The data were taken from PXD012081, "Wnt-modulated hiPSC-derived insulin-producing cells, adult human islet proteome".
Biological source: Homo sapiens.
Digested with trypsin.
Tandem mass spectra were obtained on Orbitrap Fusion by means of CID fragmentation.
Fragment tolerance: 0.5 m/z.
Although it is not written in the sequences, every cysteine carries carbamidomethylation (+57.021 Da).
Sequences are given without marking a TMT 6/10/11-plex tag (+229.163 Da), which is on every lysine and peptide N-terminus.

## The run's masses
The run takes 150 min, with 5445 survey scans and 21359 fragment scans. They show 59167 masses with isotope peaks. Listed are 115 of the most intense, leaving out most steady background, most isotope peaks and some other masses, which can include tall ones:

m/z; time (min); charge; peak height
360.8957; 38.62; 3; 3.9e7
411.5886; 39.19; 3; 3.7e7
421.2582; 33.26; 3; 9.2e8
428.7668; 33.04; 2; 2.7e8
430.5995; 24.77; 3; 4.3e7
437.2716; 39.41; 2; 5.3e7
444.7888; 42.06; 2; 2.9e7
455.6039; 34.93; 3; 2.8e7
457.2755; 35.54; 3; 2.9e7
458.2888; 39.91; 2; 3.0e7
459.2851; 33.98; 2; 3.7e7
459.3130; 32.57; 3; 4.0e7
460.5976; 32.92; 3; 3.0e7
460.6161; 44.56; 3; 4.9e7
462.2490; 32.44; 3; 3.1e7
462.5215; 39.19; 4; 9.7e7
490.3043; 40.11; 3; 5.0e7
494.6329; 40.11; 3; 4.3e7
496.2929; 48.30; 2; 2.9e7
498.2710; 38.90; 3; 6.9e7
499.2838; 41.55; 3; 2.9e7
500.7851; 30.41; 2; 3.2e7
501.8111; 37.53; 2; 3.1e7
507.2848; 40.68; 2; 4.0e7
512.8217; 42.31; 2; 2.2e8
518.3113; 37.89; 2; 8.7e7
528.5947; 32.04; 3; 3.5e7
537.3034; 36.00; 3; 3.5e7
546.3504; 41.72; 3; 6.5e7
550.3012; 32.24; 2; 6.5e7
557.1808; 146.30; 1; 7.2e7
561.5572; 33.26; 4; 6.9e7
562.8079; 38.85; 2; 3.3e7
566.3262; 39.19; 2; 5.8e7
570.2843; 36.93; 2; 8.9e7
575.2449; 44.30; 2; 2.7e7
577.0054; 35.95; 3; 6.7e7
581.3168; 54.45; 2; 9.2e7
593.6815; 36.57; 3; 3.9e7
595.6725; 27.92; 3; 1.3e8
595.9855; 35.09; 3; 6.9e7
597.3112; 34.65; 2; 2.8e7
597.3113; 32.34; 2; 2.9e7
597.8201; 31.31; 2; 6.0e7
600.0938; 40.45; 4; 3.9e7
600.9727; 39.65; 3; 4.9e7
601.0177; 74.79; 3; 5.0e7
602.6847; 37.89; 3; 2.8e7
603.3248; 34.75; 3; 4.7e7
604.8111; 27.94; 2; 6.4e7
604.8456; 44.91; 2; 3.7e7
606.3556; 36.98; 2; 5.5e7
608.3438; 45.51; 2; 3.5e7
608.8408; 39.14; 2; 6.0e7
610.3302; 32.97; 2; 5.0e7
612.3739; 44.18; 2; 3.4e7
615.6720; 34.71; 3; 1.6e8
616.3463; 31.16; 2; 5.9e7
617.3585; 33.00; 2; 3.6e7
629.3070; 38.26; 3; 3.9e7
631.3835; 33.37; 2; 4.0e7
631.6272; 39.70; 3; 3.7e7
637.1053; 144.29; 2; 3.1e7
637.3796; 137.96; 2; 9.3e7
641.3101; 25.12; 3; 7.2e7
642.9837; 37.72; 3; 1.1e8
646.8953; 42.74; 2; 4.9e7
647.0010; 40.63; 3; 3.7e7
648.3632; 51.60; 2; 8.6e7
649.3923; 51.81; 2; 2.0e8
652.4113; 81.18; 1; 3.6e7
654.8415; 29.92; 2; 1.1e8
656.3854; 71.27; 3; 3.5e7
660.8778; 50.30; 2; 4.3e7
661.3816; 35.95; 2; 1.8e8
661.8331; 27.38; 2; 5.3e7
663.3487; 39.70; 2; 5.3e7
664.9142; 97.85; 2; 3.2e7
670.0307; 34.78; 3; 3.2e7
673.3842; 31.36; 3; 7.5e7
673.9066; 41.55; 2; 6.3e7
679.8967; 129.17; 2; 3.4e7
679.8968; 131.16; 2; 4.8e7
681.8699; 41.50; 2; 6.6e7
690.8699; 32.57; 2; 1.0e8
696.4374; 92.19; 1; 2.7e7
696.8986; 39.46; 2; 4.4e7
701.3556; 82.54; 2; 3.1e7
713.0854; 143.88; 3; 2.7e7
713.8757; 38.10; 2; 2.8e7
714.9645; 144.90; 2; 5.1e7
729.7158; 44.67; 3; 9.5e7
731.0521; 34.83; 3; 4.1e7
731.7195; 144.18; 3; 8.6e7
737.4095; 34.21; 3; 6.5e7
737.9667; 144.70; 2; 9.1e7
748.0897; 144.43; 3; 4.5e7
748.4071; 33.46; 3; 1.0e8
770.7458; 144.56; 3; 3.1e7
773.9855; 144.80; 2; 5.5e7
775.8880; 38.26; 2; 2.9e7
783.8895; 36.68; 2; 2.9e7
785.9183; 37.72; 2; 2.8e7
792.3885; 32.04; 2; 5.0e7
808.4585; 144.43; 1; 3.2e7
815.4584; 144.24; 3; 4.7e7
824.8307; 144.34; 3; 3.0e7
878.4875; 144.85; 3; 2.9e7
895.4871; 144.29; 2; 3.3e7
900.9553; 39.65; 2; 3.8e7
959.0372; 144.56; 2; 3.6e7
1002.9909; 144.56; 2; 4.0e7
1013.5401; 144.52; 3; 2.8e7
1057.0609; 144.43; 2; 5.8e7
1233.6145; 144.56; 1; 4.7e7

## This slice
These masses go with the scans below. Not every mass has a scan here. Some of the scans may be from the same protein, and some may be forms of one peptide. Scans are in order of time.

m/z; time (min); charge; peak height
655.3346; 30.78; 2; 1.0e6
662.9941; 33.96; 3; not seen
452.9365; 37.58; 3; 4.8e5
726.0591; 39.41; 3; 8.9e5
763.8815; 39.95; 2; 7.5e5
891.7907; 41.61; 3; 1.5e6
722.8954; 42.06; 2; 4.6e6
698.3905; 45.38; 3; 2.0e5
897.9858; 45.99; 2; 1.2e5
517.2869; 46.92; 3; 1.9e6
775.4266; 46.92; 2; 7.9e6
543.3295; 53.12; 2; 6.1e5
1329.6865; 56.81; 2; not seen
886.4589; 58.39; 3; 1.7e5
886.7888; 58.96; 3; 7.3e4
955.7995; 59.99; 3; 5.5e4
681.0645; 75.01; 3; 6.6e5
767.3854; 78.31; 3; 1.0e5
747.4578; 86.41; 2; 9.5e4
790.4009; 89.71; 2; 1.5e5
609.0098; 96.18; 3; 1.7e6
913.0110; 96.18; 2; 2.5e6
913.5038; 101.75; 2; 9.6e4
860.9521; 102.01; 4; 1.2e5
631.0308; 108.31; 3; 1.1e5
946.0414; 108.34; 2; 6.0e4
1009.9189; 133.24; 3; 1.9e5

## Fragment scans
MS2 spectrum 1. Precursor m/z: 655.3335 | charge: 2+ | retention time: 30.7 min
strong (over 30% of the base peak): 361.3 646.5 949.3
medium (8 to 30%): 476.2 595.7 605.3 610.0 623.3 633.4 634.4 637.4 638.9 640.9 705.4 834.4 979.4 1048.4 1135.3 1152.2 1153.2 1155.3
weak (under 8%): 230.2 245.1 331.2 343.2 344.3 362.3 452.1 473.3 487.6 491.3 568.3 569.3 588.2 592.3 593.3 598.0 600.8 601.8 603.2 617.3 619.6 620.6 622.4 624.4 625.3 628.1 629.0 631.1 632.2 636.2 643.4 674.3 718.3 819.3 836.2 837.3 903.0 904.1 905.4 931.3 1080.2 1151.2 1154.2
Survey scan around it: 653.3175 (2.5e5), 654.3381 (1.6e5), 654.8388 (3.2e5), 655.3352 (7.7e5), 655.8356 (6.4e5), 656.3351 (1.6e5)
Best hit: TCTIEDVSR
Estimated probability: 99%
Protein: E3 ubiquitin-protein ligase UHRF2 (UHRF2, Q96PU4)
Fragment annotation:
y2-NH3: 245.1
b1: 331.2
y3-H2O: 343.2
y3: 361.3
y3 M+1: 362.3
b2-H2O: 473.3
y4: 476.2
b2: 491.3
y5-NH3: 588.2
b3: 592.3
b3 M+1: 593.3
y5: 605.3
p-H2O²⁺: 646.5
b4: 705.4
y6: 718.3
y7: 819.3
b5: 834.4
b6: 949.3
y8: 979.4
b7: 1048.4
b8: 1135.3

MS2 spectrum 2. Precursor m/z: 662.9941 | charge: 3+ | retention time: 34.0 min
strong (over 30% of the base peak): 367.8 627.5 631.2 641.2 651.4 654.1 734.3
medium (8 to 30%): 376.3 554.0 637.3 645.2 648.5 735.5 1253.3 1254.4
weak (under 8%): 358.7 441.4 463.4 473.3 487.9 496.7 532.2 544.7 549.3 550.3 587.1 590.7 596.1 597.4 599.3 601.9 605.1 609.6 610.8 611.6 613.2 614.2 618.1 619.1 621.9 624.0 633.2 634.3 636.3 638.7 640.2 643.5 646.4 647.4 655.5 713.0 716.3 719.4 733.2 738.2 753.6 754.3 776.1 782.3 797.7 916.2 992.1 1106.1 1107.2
Best hit: NTSEDSENFPSSSK
Estimated probability: 99%
Protein: Protein-associating with the carboxyl-terminal domain of ezrin (SCYL3, Q8IZE3)
Fragment annotation:
y5²⁺: 367.8
y1: 376.3
y2: 463.4
b7²⁺: 496.7
y3: 550.3
b8²⁺ or y8-H2O²⁺: 554.0
b9²⁺: 627.5
y4: 637.3
y5: 734.3
y5 M+1: 735.5
b9: 1253.3
b9 M+1: 1254.4

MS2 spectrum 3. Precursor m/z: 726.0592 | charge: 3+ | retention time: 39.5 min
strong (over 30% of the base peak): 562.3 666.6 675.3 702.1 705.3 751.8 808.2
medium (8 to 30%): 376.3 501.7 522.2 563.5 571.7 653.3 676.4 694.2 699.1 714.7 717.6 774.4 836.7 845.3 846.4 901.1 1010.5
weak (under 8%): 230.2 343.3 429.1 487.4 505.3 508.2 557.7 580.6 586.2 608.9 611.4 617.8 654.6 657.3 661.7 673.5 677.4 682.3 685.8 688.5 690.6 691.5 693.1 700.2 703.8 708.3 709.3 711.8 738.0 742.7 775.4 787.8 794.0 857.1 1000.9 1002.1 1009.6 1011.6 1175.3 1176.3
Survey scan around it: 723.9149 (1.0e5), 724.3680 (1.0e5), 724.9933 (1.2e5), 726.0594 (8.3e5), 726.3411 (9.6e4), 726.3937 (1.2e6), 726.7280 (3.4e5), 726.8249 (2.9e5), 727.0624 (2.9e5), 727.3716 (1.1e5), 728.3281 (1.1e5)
Best hit: ARETGGAEGTGDAVLGEK
Estimated probability: 99%
Protein: A-kinase anchor protein 1, mitochondrial (AKAP1, Q92667)
Fragment annotation:
y1: 376.3
b8²⁺: 501.7
y2: 505.3
y3: 562.3
y3 M+1: 563.5
b10-NH3²⁺ or b10-H2O²⁺: 571.7
b3: 586.2
b11²⁺: 608.9
y11²⁺: 653.3
b12²⁺: 666.6
y4: 675.3
y4 M+1: 676.4
y12²⁺: 688.5
b13²⁺: 702.1
b14²⁺: 751.8
y5: 774.4
y5 M+1: 775.4
b15²⁺: 808.2
b16²⁺: 836.7
y6: 845.3
y6 M+1: 846.4
b17²⁺: 901.1

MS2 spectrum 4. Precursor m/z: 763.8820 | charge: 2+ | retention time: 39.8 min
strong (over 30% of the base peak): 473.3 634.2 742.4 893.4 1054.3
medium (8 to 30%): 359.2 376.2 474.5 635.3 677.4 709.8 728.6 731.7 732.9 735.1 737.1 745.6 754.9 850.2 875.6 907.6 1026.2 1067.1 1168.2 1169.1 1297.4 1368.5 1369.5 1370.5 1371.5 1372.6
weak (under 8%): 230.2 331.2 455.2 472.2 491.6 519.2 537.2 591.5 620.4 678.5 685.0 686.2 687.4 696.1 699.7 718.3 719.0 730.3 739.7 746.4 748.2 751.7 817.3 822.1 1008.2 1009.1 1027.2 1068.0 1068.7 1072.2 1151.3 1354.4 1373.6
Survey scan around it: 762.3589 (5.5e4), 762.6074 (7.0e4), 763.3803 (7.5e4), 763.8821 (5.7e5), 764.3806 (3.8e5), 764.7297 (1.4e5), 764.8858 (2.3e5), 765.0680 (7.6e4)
Best hit: ECDESGFPK
Estimated probability: 99%
Protein: VPS35 endosomal protein-sorting factor-like (VPS35L, Q7Z3J2)
Fragment annotation:
a1: 331.2
b1: 359.2
y1: 376.2
y2-H2O: 455.2
y2: 473.3
y2 M+1: 474.5
b2: 519.2
y3: 620.4
b3: 634.2
b3 M+1: 635.3
y4: 677.4
y4 M+1: 678.5
p-H2O²⁺: 754.9
b5: 850.2
y6: 893.4
b7: 1054.3

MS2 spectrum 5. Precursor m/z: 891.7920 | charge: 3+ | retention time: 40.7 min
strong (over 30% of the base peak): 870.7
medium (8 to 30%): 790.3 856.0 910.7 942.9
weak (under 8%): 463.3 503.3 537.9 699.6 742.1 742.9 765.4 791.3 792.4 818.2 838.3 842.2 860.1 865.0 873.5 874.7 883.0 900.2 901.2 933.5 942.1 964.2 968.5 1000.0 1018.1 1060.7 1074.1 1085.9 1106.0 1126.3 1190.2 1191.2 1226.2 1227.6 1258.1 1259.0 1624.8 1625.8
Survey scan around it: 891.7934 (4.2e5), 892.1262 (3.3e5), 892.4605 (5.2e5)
Best hit: SGEATDGARPQALPEPM[Oxidation]QESK
Estimated probability: 90%
Protein: Chromogranin-A (CHGA, P10645)
Fragment annotation:
b6: 790.3
b6 M+1: 791.3
y15²⁺: 942.9

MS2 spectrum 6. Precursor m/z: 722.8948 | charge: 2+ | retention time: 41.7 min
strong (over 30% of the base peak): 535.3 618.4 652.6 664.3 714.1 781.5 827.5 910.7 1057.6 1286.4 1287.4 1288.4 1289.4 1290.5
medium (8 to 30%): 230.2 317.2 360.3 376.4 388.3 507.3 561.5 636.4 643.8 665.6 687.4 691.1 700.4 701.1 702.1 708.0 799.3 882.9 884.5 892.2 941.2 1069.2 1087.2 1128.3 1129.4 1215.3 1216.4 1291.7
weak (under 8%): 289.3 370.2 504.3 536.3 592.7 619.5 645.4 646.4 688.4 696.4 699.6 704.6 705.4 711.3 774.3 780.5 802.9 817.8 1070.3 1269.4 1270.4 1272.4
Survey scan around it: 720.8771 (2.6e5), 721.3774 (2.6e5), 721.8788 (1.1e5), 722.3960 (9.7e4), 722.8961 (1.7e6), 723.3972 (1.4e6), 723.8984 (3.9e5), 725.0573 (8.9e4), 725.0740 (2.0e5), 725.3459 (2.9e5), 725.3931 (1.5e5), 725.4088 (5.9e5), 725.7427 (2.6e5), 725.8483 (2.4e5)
Best hit: SAFEYGGQK
Estimated probability: 99%
Protein: Delta-1-pyrroline-5-carboxylate dehydrogenase, mitochondrial (ALDH4A1, P30038)
Fragment annotation:
a1: 289.3
b1: 317.2
a2: 360.3
b2-H2O: 370.2
y1: 376.4
b2: 388.3
y2: 504.3
a3: 507.3
b3: 535.3
b3 M+1: 536.3
y3: 561.5
y4: 618.4
y4 M+1: 619.5
a4: 636.4
b4: 664.3
p-H2O²⁺: 714.1
y5: 781.5
b5: 827.5
b6: 884.5
y6: 910.7
y7: 1057.6

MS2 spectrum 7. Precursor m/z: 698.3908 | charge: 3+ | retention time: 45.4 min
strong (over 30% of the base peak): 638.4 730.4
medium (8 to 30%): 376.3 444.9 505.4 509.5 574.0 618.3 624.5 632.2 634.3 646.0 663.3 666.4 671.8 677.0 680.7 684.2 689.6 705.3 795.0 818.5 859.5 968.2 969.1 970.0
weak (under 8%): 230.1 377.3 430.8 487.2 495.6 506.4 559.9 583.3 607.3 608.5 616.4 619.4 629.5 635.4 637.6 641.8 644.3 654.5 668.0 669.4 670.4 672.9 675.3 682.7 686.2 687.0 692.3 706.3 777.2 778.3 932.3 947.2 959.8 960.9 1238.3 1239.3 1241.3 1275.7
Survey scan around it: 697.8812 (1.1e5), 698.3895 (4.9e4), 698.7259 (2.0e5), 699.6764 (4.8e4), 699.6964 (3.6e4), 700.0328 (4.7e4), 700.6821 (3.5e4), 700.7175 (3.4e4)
Best hit: KTAEEEELAEEK
Estimated probability: 99%
Protein: Nucleolar protein 8 (NOL8, Q76FK4)
Fragment annotation:
y1: 376.3
y1 M+1: 377.3
b4²⁺: 444.9
y2: 505.4
y2 M+1: 506.4
b5²⁺: 509.5
b6²⁺: 574.0
y3-H2O: 616.4
b7-H2O²⁺: 629.5
y3: 634.3
y3 M+1: 635.4
b7²⁺: 638.4
y9²⁺: 668.0
y4: 705.3
y4 M+1: 706.3
b9²⁺: 730.4
b10²⁺: 795.0
y5: 818.5
b11²⁺: 859.5
b7: 1275.7

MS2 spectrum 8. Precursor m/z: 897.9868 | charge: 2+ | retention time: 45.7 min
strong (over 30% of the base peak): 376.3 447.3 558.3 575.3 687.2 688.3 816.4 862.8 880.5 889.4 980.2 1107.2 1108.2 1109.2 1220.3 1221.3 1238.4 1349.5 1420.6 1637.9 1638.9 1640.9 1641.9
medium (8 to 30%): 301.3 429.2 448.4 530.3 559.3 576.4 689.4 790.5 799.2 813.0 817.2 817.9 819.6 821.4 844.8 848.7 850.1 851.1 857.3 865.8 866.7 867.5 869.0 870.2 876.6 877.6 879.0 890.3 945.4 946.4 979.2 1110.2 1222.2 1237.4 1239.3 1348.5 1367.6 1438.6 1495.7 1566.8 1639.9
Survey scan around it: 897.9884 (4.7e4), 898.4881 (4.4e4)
Best hit: AQEEYEQIQAK
Estimated probability: 99%
Protein: Thyroid transcription factor 1-associated protein 26 (CCDC59, Q9P031)
Fragment annotation:
b1: 301.3
y1: 376.3
b2 or y2-H2O: 429.2
y2: 447.3
y2 M+1: 448.4
a3: 530.3
b3: 558.3
b3 M+1: 559.3
y3: 575.3
b4: 687.2
y4: 688.3
y4 M+1: 689.4
y5: 816.4
y5 M+1: 817.2
b5: 850.1
y6: 945.4
b6: 979.2
b7: 1107.2
y7: 1108.2
y7 M+1: 1109.2
b8: 1220.3
y8: 1237.4
b9: 1348.5

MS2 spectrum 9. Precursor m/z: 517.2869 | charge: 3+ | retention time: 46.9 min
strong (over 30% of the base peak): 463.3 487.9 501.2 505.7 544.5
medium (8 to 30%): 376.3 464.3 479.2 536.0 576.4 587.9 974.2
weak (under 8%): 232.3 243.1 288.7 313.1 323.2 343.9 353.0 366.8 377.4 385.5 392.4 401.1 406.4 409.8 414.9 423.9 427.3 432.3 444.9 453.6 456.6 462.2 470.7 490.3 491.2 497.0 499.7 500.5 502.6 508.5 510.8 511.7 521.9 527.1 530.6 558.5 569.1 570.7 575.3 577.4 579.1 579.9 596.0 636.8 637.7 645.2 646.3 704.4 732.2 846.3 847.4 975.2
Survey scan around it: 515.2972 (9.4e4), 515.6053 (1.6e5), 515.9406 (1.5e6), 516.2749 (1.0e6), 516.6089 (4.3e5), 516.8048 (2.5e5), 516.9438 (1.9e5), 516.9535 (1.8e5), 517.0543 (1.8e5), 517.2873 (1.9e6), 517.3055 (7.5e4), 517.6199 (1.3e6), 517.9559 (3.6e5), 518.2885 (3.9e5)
Best hit: DWNSNQISK
Estimated probability: 90%
Protein: Chymotrypsin-like elastase family member 2A (CELA2A, P08217)
Fragment annotation:
y3²⁺: 288.7
y4²⁺: 353.0
b4²⁺: 366.8
y1: 376.3
y1 M+1: 377.4
y5²⁺: 409.8
b5-H2O²⁺: 414.9
b5²⁺: 423.9
y2: 463.3
y2 M+1: 464.3
b6-H2O²⁺ or b6-NH3²⁺: 479.2
b6²⁺: 487.9
y7-H2O²⁺: 501.2
b7²⁺: 544.5
y3: 576.4
y3 M+1: 577.4
b8²⁺: 587.9
b3: 645.2
b3 M+1: 646.3
b4: 732.2
b5: 846.3
b5 M+1: 847.4
b6: 974.2
b6 M+1: 975.2

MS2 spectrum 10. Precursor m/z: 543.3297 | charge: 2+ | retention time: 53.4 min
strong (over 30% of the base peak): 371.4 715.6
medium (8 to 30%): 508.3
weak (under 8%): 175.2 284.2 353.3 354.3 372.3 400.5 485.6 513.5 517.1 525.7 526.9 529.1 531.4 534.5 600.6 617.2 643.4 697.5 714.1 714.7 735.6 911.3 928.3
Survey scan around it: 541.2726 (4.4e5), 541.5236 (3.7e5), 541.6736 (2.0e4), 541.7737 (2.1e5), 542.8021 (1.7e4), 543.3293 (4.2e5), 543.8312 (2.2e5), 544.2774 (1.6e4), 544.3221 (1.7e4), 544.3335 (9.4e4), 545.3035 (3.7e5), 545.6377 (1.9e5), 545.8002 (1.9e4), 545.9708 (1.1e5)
Best hit: GLLSDPVR
Estimated probability: 99%
Protein: GPI-anchor transamidase component GPAA1 (GPAA1, O43292)
Fragment annotation:
y1: 175.2
y3-H2O: 353.3
y3: 371.4
b3: 513.5
p-H2O²⁺: 534.5
b4: 600.6
b5-H2O: 697.5
b5: 715.6

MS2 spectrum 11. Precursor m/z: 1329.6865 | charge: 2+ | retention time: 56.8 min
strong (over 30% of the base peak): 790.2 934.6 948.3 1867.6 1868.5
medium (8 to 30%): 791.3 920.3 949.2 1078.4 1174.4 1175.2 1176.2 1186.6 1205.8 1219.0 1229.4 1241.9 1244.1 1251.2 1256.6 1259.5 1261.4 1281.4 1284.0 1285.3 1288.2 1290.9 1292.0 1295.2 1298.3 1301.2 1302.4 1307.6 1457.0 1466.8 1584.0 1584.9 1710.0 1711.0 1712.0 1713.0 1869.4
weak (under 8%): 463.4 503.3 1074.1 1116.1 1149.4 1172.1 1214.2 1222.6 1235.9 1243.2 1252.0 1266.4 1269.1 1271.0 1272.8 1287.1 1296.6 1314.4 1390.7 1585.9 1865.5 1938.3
Best hit: SGEATDGARPQALPEPMQESK selected as M+1
Estimated probability: 75%
Protein: Chromogranin-A (CHGA, P10645), if the peptide is right
Fragment annotation:
y2: 463.4
b3: 503.3
b6: 790.2
b6 M+1: 791.3
y15²⁺: 934.6
y6: 948.3
y6 M+1: 949.2
y18²⁺: 1078.4
y8: 1174.4
y8 M+1: 1175.2
b11-H2O: 1281.4
b15: 1710.0
y15: 1867.6

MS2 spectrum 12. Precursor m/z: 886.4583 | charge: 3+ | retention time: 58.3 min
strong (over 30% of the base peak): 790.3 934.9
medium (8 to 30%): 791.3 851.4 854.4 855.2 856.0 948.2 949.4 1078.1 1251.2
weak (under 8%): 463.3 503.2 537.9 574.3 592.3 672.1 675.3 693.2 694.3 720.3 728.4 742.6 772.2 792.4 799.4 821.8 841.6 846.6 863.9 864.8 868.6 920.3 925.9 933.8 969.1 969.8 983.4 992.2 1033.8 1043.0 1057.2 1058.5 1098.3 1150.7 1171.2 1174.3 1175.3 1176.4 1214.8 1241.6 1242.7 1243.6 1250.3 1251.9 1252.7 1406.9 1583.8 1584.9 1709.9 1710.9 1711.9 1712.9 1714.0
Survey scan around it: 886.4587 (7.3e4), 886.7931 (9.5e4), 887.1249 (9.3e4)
Best hit: SGEATDGARPQALPEPMQESK
Estimated probability: 99%
Protein: Chromogranin-A (CHGA, P10645)
Fragment annotation:
y2: 463.3
b3: 503.2
y3: 592.3
b5: 675.3
y4: 720.3
b6: 790.3
b6 M+1: 791.3
y5: 851.4
y15²⁺: 934.9
y6: 948.2
y18²⁺: 1078.1
y8: 1174.3
y8 M+1: 1175.3

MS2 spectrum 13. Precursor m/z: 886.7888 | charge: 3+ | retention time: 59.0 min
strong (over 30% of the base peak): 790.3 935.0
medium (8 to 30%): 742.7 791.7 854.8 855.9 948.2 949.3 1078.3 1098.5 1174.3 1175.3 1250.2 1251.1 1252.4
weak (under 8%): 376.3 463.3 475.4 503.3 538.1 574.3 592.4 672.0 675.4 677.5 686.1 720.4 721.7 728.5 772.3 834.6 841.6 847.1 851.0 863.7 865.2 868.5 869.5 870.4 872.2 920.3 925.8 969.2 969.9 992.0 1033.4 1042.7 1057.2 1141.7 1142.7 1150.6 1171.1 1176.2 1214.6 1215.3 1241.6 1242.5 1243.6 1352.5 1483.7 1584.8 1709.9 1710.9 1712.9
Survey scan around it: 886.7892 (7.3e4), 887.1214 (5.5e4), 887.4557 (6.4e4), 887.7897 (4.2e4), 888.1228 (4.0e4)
Against scan 12, this peptide measures about 0.99 Da heavier. Recurring here: that scan's b6, y2, y3, y4, y6, y8, y15²⁺ and y18²⁺.
Best hit: SGEATDGARPQ[Deamidated]ALPEPMQESK
Estimated probability: 70%
Alternatives: SGEATDGARPQALPEPMQESK selected as M+1 [10%]
Protein: Chromogranin-A (CHGA, P10645), if the peptide is right
Fragment annotation (top candidate):
y2: 463.3
y3: 592.4
b5: 675.4
y4: 720.4
b13²⁺: 742.7
b6-H2O: 772.3
b6: 790.3
b14²⁺: 791.7
y15²⁺: 935.0
y6: 948.2
b17²⁺: 969.9
y18²⁺: 1078.3
b19²⁺: 1098.5
y8: 1174.3
y12: 1584.8
b15: 1710.9

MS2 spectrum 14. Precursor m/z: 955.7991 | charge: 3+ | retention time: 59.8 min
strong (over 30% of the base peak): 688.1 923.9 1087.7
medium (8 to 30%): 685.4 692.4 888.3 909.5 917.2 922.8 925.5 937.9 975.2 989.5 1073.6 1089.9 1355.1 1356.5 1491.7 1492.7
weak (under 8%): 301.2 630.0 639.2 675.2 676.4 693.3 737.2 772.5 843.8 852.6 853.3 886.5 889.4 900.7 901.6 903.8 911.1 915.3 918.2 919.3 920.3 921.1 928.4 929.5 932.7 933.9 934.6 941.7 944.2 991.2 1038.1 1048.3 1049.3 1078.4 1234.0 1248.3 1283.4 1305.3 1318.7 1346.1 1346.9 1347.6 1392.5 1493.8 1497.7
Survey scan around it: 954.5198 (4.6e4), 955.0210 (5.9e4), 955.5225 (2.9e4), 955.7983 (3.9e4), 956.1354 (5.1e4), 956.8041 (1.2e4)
Best hit: AVCQNDRGEDVSGSLCPVPPPPER
Estimated probability: 99%
Protein: Thrombospondin type-1 domain-containing protein 7B (THSD7B, Q9C0I4)
Fragment annotation:
b1: 301.2
b10²⁺ or b4: 688.1
y6: 692.4
y6 M+1: 693.3
y8: 888.3
y8 M+1: 889.4
b15²⁺: 909.5
b6: 917.2
b6 M+1: 918.2
y18²⁺: 975.2
b16²⁺: 989.5
b17²⁺: 1038.1
b7: 1073.6
b18²⁺: 1087.7
y20²⁺: 1089.9
b23²⁺: 1346.1
b10-H2O: 1356.5
y13: 1392.5
y14: 1491.7

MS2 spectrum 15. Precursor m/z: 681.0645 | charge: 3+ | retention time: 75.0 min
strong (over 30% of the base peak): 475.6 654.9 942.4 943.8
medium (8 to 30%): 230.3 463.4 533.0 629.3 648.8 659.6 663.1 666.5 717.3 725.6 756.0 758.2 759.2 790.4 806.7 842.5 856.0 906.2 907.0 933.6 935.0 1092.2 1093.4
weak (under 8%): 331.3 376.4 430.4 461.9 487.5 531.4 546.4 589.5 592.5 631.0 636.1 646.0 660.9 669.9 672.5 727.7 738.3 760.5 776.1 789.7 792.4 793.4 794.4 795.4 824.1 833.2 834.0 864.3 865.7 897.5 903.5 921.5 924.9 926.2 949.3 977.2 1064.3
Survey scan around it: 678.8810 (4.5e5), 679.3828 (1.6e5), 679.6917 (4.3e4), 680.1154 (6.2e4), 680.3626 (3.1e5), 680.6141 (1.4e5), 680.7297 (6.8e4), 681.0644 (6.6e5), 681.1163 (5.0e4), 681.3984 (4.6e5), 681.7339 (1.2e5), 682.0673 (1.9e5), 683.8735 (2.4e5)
Best hit: TVTGEFIDKESK
Estimated probability: 99%
Protein: Immunoglobulin superfamily member 3 (IGSF3, O75054)
Fragment annotation:
b1: 331.3
b2: 430.4
y2: 463.4
y4²⁺: 475.6
b3: 531.4
y5²⁺: 533.0
y6²⁺: 589.5
y3: 592.5
y7²⁺: 663.1
b5: 717.3
b9²⁺: 725.6
y9²⁺: 756.0
b10²⁺: 790.4
y10²⁺: 806.7
y11²⁺: 856.0
b6: 864.3

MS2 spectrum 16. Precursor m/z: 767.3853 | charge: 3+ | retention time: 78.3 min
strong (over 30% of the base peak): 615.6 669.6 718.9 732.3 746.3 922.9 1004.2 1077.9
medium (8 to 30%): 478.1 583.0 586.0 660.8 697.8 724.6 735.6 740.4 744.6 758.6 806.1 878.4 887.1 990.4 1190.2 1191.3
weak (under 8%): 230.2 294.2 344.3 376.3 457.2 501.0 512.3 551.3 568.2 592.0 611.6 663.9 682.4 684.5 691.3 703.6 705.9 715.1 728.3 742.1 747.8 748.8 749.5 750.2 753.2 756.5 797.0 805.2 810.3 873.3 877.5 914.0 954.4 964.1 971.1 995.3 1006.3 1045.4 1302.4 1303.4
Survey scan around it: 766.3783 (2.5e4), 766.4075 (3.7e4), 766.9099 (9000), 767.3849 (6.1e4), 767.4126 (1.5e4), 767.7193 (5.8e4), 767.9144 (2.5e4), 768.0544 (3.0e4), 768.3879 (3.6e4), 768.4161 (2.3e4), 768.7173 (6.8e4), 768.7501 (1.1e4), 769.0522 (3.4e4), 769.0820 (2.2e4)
Best hit: ETHKPLGDWSYAYM[Oxidation]Q
Estimated probability: 99%
Protein: Delta-1-pyrroline-5-carboxylate dehydrogenase, mitochondrial (ALDH4A1, P30038)
Fragment annotation:
y2: 294.2
y3: 457.2
b4²⁺: 478.1
b6²⁺: 583.0
b7²⁺: 611.6
b12³⁺: 615.6
y5: 691.3
b14³⁺: 718.9
b11-H2O²⁺ or b11-NH3²⁺: 878.4
b11²⁺: 887.1
b12²⁺: 922.9
b4: 954.4
b13²⁺: 1004.2
b14²⁺: 1077.9

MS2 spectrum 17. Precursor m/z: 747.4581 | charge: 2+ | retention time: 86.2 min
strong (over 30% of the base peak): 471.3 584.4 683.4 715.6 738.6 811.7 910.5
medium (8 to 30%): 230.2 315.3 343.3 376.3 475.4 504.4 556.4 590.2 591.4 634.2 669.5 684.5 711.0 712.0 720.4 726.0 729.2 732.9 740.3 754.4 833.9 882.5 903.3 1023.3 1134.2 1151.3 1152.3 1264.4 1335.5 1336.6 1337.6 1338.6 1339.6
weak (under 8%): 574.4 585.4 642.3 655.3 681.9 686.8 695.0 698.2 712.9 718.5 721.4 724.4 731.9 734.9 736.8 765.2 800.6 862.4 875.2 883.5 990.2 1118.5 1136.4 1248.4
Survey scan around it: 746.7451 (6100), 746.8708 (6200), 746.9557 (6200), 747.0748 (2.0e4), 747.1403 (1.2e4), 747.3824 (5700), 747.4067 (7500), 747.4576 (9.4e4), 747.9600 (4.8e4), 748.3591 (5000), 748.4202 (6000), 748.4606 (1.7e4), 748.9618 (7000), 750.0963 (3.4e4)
Best hit: IQLVGYSQK
Estimated probability: 99%
Protein: Integrator complex subunit 9 (INTS9, Q9NV88)
Fragment annotation:
a1: 315.3
b1: 343.3
y1: 376.3
b2: 471.3
y2: 504.4
a3: 556.4
y3-NH3: 574.4
b3: 584.4
b3 M+1: 585.4
y3: 591.4
b4: 683.4
b4 M+1: 684.5
p-H2O²⁺: 738.6
y4: 754.4
y5: 811.7
y6: 910.5
b8: 1118.5

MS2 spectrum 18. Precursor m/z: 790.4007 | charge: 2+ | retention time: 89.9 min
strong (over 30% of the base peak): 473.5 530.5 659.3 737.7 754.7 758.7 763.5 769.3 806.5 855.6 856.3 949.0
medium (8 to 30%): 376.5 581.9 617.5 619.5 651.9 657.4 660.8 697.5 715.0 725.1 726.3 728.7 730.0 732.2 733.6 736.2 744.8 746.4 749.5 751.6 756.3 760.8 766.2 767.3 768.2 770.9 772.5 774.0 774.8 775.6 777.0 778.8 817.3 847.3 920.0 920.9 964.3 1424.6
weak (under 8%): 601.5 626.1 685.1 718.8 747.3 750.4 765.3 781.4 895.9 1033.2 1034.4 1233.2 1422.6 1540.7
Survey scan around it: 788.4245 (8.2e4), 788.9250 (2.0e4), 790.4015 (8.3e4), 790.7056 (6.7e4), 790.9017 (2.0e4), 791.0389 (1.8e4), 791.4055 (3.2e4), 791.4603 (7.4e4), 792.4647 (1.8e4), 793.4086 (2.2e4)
Best hit: GLQECFPAICR
Estimated probability: 90%
Protein: WD repeat-containing protein 7 (WDR7, Q9Y4E6)
Fragment annotation:
y9-H2O²⁺: 581.9
b4: 657.4
y6-NH3: 746.4
y6-NH3 M+1: 747.3
y6: 763.5
p-H2O²⁺: 781.4
b5: 817.3
b6: 964.3

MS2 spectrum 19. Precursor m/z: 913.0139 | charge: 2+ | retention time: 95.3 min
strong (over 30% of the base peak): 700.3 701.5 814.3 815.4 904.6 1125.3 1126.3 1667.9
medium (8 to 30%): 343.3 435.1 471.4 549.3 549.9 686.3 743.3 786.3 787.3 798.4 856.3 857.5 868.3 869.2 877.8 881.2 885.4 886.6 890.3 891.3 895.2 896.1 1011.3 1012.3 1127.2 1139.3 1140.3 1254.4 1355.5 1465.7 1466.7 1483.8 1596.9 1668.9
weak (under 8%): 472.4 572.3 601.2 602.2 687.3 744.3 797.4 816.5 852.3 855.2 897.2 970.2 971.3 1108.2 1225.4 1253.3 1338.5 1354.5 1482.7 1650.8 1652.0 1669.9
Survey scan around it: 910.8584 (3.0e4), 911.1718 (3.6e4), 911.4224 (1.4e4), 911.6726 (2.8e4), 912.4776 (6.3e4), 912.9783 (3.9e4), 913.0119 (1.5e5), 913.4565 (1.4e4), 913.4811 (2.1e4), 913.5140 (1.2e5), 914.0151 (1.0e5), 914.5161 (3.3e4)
Best hit: LQTNGAVPDVLQQGR
Estimated probability: 98%
Protein: Chymotrypsin-like elastase family member 2A (CELA2A, P08217)
Fragment annotation:
b1: 343.3
b2: 471.4
b2 M+1: 472.4
b3: 572.3
y5: 601.2
b4: 686.3
y6: 700.3
b5: 743.3
a6: 786.3
y7-NH3: 798.4
b6: 814.3
y7: 815.4
y7 M+1: 816.5
a7: 885.4
y9: 1011.3
b9: 1125.3
y11: 1139.3
y13: 1354.5
b12: 1465.7
y14: 1482.7
b14: 1650.8
b14 M+1: 1652.0

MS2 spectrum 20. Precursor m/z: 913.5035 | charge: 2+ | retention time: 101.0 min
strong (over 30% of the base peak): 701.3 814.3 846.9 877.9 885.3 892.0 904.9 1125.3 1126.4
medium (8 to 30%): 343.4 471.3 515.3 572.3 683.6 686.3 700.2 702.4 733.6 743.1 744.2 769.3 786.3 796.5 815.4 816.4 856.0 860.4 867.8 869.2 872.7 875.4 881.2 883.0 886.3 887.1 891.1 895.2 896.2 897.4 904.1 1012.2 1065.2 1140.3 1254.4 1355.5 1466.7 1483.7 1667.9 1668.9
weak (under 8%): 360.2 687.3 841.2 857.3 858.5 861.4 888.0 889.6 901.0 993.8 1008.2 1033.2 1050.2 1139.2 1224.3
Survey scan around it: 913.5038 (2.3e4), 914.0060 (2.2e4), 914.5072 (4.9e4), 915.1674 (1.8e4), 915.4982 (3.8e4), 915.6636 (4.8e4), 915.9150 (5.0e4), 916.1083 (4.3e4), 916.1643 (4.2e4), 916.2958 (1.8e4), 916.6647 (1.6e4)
Compared with scan 19, this peptide measures about 0.98 Da heavier. The peaks in common include that scan's b2, b3, b4, b5, b6 and b9.
Best hit: LQTNGAVPDVLQ[Deamidated]QGR
Estimated probability: 90%
Protein: Chymotrypsin-like elastase family member 2A (CELA2A, P08217)
Fragment annotation:
y3: 360.2
b2: 471.3
b3: 572.3
b4: 686.3
y6: 701.3
y6 M+1: 702.4
b5: 743.1
a6: 786.3
b6: 814.3
b6 M+1: 815.4
b7-H2O or y8-H2O: 895.2
y9: 1012.2
b9: 1125.3
b9 M+1: 1126.4
y11: 1140.3
b10: 1224.3
y12: 1254.4
y13: 1355.5
b12: 1466.7
y14: 1483.7

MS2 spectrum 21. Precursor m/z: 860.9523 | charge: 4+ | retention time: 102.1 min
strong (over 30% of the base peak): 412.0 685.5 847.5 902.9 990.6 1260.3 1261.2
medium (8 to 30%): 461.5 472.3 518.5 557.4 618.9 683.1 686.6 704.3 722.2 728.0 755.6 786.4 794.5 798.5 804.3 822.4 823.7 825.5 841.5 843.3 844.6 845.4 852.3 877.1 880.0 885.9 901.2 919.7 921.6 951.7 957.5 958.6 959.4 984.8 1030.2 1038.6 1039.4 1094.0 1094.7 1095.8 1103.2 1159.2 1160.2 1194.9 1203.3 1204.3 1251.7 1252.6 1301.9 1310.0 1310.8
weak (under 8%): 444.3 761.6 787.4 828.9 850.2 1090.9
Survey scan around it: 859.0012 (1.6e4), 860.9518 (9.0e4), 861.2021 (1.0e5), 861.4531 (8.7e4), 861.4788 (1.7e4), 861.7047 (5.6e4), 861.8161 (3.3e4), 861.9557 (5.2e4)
Best hit: LTLQHVNSNQCLDKATEEDSQVPSIR
Estimated probability: 99%
Protein: Polypeptide N-acetylgalactosaminyltransferase 1 (GALNT1, Q10472)
Fragment annotation:
b5²⁺: 412.0
b2: 444.3
b6²⁺: 461.5
y4: 472.3
b7²⁺: 518.5
b3: 557.4
b9²⁺: 618.9
b10²⁺: 683.1
b4: 685.5
b4 M+1: 686.6
b15³⁺: 728.0
b16³⁺: 761.6
y7: 786.4
y7 M+1: 787.4
b5: 822.4
y13²⁺: 845.4
b18³⁺: 847.5
b13²⁺: 877.1
y14²⁺: 902.9
y22³⁺: 919.7
b6: 921.6
y15²⁺: 959.4
b22³⁺: 990.6
y16²⁺: 1039.4
b15²⁺: 1090.9
y17²⁺: 1103.2
y18²⁺: 1160.2
y11 or y20²⁺: 1260.3
y21²⁺: 1310.0

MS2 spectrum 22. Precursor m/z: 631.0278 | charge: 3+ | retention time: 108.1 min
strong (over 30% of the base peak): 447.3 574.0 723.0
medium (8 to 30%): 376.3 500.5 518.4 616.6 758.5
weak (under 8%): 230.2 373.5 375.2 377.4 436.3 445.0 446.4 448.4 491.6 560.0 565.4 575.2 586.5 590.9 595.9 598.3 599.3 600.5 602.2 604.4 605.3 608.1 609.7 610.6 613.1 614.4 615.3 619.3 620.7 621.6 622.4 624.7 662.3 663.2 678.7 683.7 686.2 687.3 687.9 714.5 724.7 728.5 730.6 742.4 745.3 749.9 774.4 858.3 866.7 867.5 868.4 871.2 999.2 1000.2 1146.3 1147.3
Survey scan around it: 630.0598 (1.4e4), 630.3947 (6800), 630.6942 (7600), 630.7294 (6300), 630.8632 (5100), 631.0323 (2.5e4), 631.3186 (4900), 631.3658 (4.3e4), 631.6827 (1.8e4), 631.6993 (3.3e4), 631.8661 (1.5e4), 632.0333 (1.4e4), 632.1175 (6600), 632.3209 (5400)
Best hit: VLEGNEQFINAAK
Estimated probability: 99%
Protein: Trypsin (P00761, Sus scrofa) (or a close relative), a common contaminant
Fragment annotation:
y1: 376.3
y1 M+1: 377.4
b6²⁺: 436.3
y2: 447.3
y2 M+1: 448.4
b7²⁺: 500.5
y3: 518.4
b8²⁺: 574.0
y4-NH3: 615.3
b10²⁺: 687.3
b11²⁺: 723.0
b5: 742.4
y5: 745.3
b12²⁺: 758.5

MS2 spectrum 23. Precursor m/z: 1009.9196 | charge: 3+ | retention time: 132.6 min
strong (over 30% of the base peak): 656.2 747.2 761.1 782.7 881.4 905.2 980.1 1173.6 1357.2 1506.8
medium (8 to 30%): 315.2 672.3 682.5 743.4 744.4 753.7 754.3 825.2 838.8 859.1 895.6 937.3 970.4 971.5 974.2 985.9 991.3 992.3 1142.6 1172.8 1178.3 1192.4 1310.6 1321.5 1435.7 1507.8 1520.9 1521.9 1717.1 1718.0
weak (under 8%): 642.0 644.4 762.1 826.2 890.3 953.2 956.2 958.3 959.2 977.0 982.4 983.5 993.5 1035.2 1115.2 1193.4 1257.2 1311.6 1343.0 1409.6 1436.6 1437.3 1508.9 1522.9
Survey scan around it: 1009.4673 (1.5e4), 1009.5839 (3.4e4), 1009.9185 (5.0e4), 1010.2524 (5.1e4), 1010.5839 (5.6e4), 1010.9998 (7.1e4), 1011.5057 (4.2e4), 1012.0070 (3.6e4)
Best hit: no confident match

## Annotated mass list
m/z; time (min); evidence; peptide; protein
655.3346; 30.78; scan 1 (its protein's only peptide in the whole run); TCTIEDVSR; UHRF2 (rests on one peptide)
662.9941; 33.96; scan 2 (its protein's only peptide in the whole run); NTSEDSENFPSSSK; SCYL3 (rests on one peptide)
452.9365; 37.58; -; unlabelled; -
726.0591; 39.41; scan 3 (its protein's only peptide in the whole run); ARETGGAEGTGDAVLGEK; AKAP1 (rests on one peptide)
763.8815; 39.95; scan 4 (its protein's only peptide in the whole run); ECDESGFPK; VPS35L (rests on one peptide)
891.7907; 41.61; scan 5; SGEATDGARPQALPEPM[Oxidation]QESK; CHGA
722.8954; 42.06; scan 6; SAFEYGGQK; ALDH4A1
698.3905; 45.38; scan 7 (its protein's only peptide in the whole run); KTAEEEELAEEK; NOL8 (rests on one peptide)
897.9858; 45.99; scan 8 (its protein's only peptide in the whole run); AQEEYEQIQAK; CCDC59 (rests on one peptide)
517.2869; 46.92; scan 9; DWNSNQISK; CELA2A
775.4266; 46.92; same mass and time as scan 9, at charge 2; DWNSNQISK; CELA2A
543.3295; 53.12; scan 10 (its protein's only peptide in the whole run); GLLSDPVR; GPAA1 (rests on one peptide)
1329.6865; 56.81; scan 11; SGEATDGARPQALPEPMQESK selected as M+1 (uncertain); CHGA, if the peptide is right
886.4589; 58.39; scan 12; SGEATDGARPQALPEPMQESK; CHGA
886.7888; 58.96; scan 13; SGEATDGARPQ[Deamidated]ALPEPMQESK (uncertain); CHGA, if the peptide is right
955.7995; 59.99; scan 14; AVCQNDRGEDVSGSLCPVPPPPER; THSD7B
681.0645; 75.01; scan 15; TVTGEFIDKESK; IGSF3
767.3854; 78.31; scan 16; ETHKPLGDWSYAYM[Oxidation]Q; ALDH4A1
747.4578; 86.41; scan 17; IQLVGYSQK; INTS9
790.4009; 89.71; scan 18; GLQECFPAICR; WDR7
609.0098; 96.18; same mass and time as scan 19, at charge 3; LQTNGAVPDVLQQGR; CELA2A
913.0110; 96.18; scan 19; LQTNGAVPDVLQQGR; CELA2A
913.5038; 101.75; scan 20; LQTNGAVPDVLQ[Deamidated]QGR; CELA2A
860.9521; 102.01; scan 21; LTLQHVNSNQCLDKATEEDSQVPSIR; GALNT1
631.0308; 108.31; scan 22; VLEGNEQFINAAK; Trypsin (P00761) of Sus scrofa (or a close relative), a contaminant
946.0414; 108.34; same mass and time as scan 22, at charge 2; VLEGNEQFINAAK; Trypsin (P00761) of Sus scrofa (or a close relative), a contaminant
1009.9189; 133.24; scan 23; unlabelled; -

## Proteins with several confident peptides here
- Scans 6 and 16: 2 peptides of Delta-1-pyrroline-5-carboxylate dehydrogenase, mitochondrial (ALDH4A1, P30038). These scans cover residues 339-347 and 549-563 of its 563 residues.
- Scans 9, 19 and 20: 2 peptides of Chymotrypsin-like elastase family member 2A (CELA2A, P08217). These scans cover residues 110-118 and 163-177 of its 269 residues.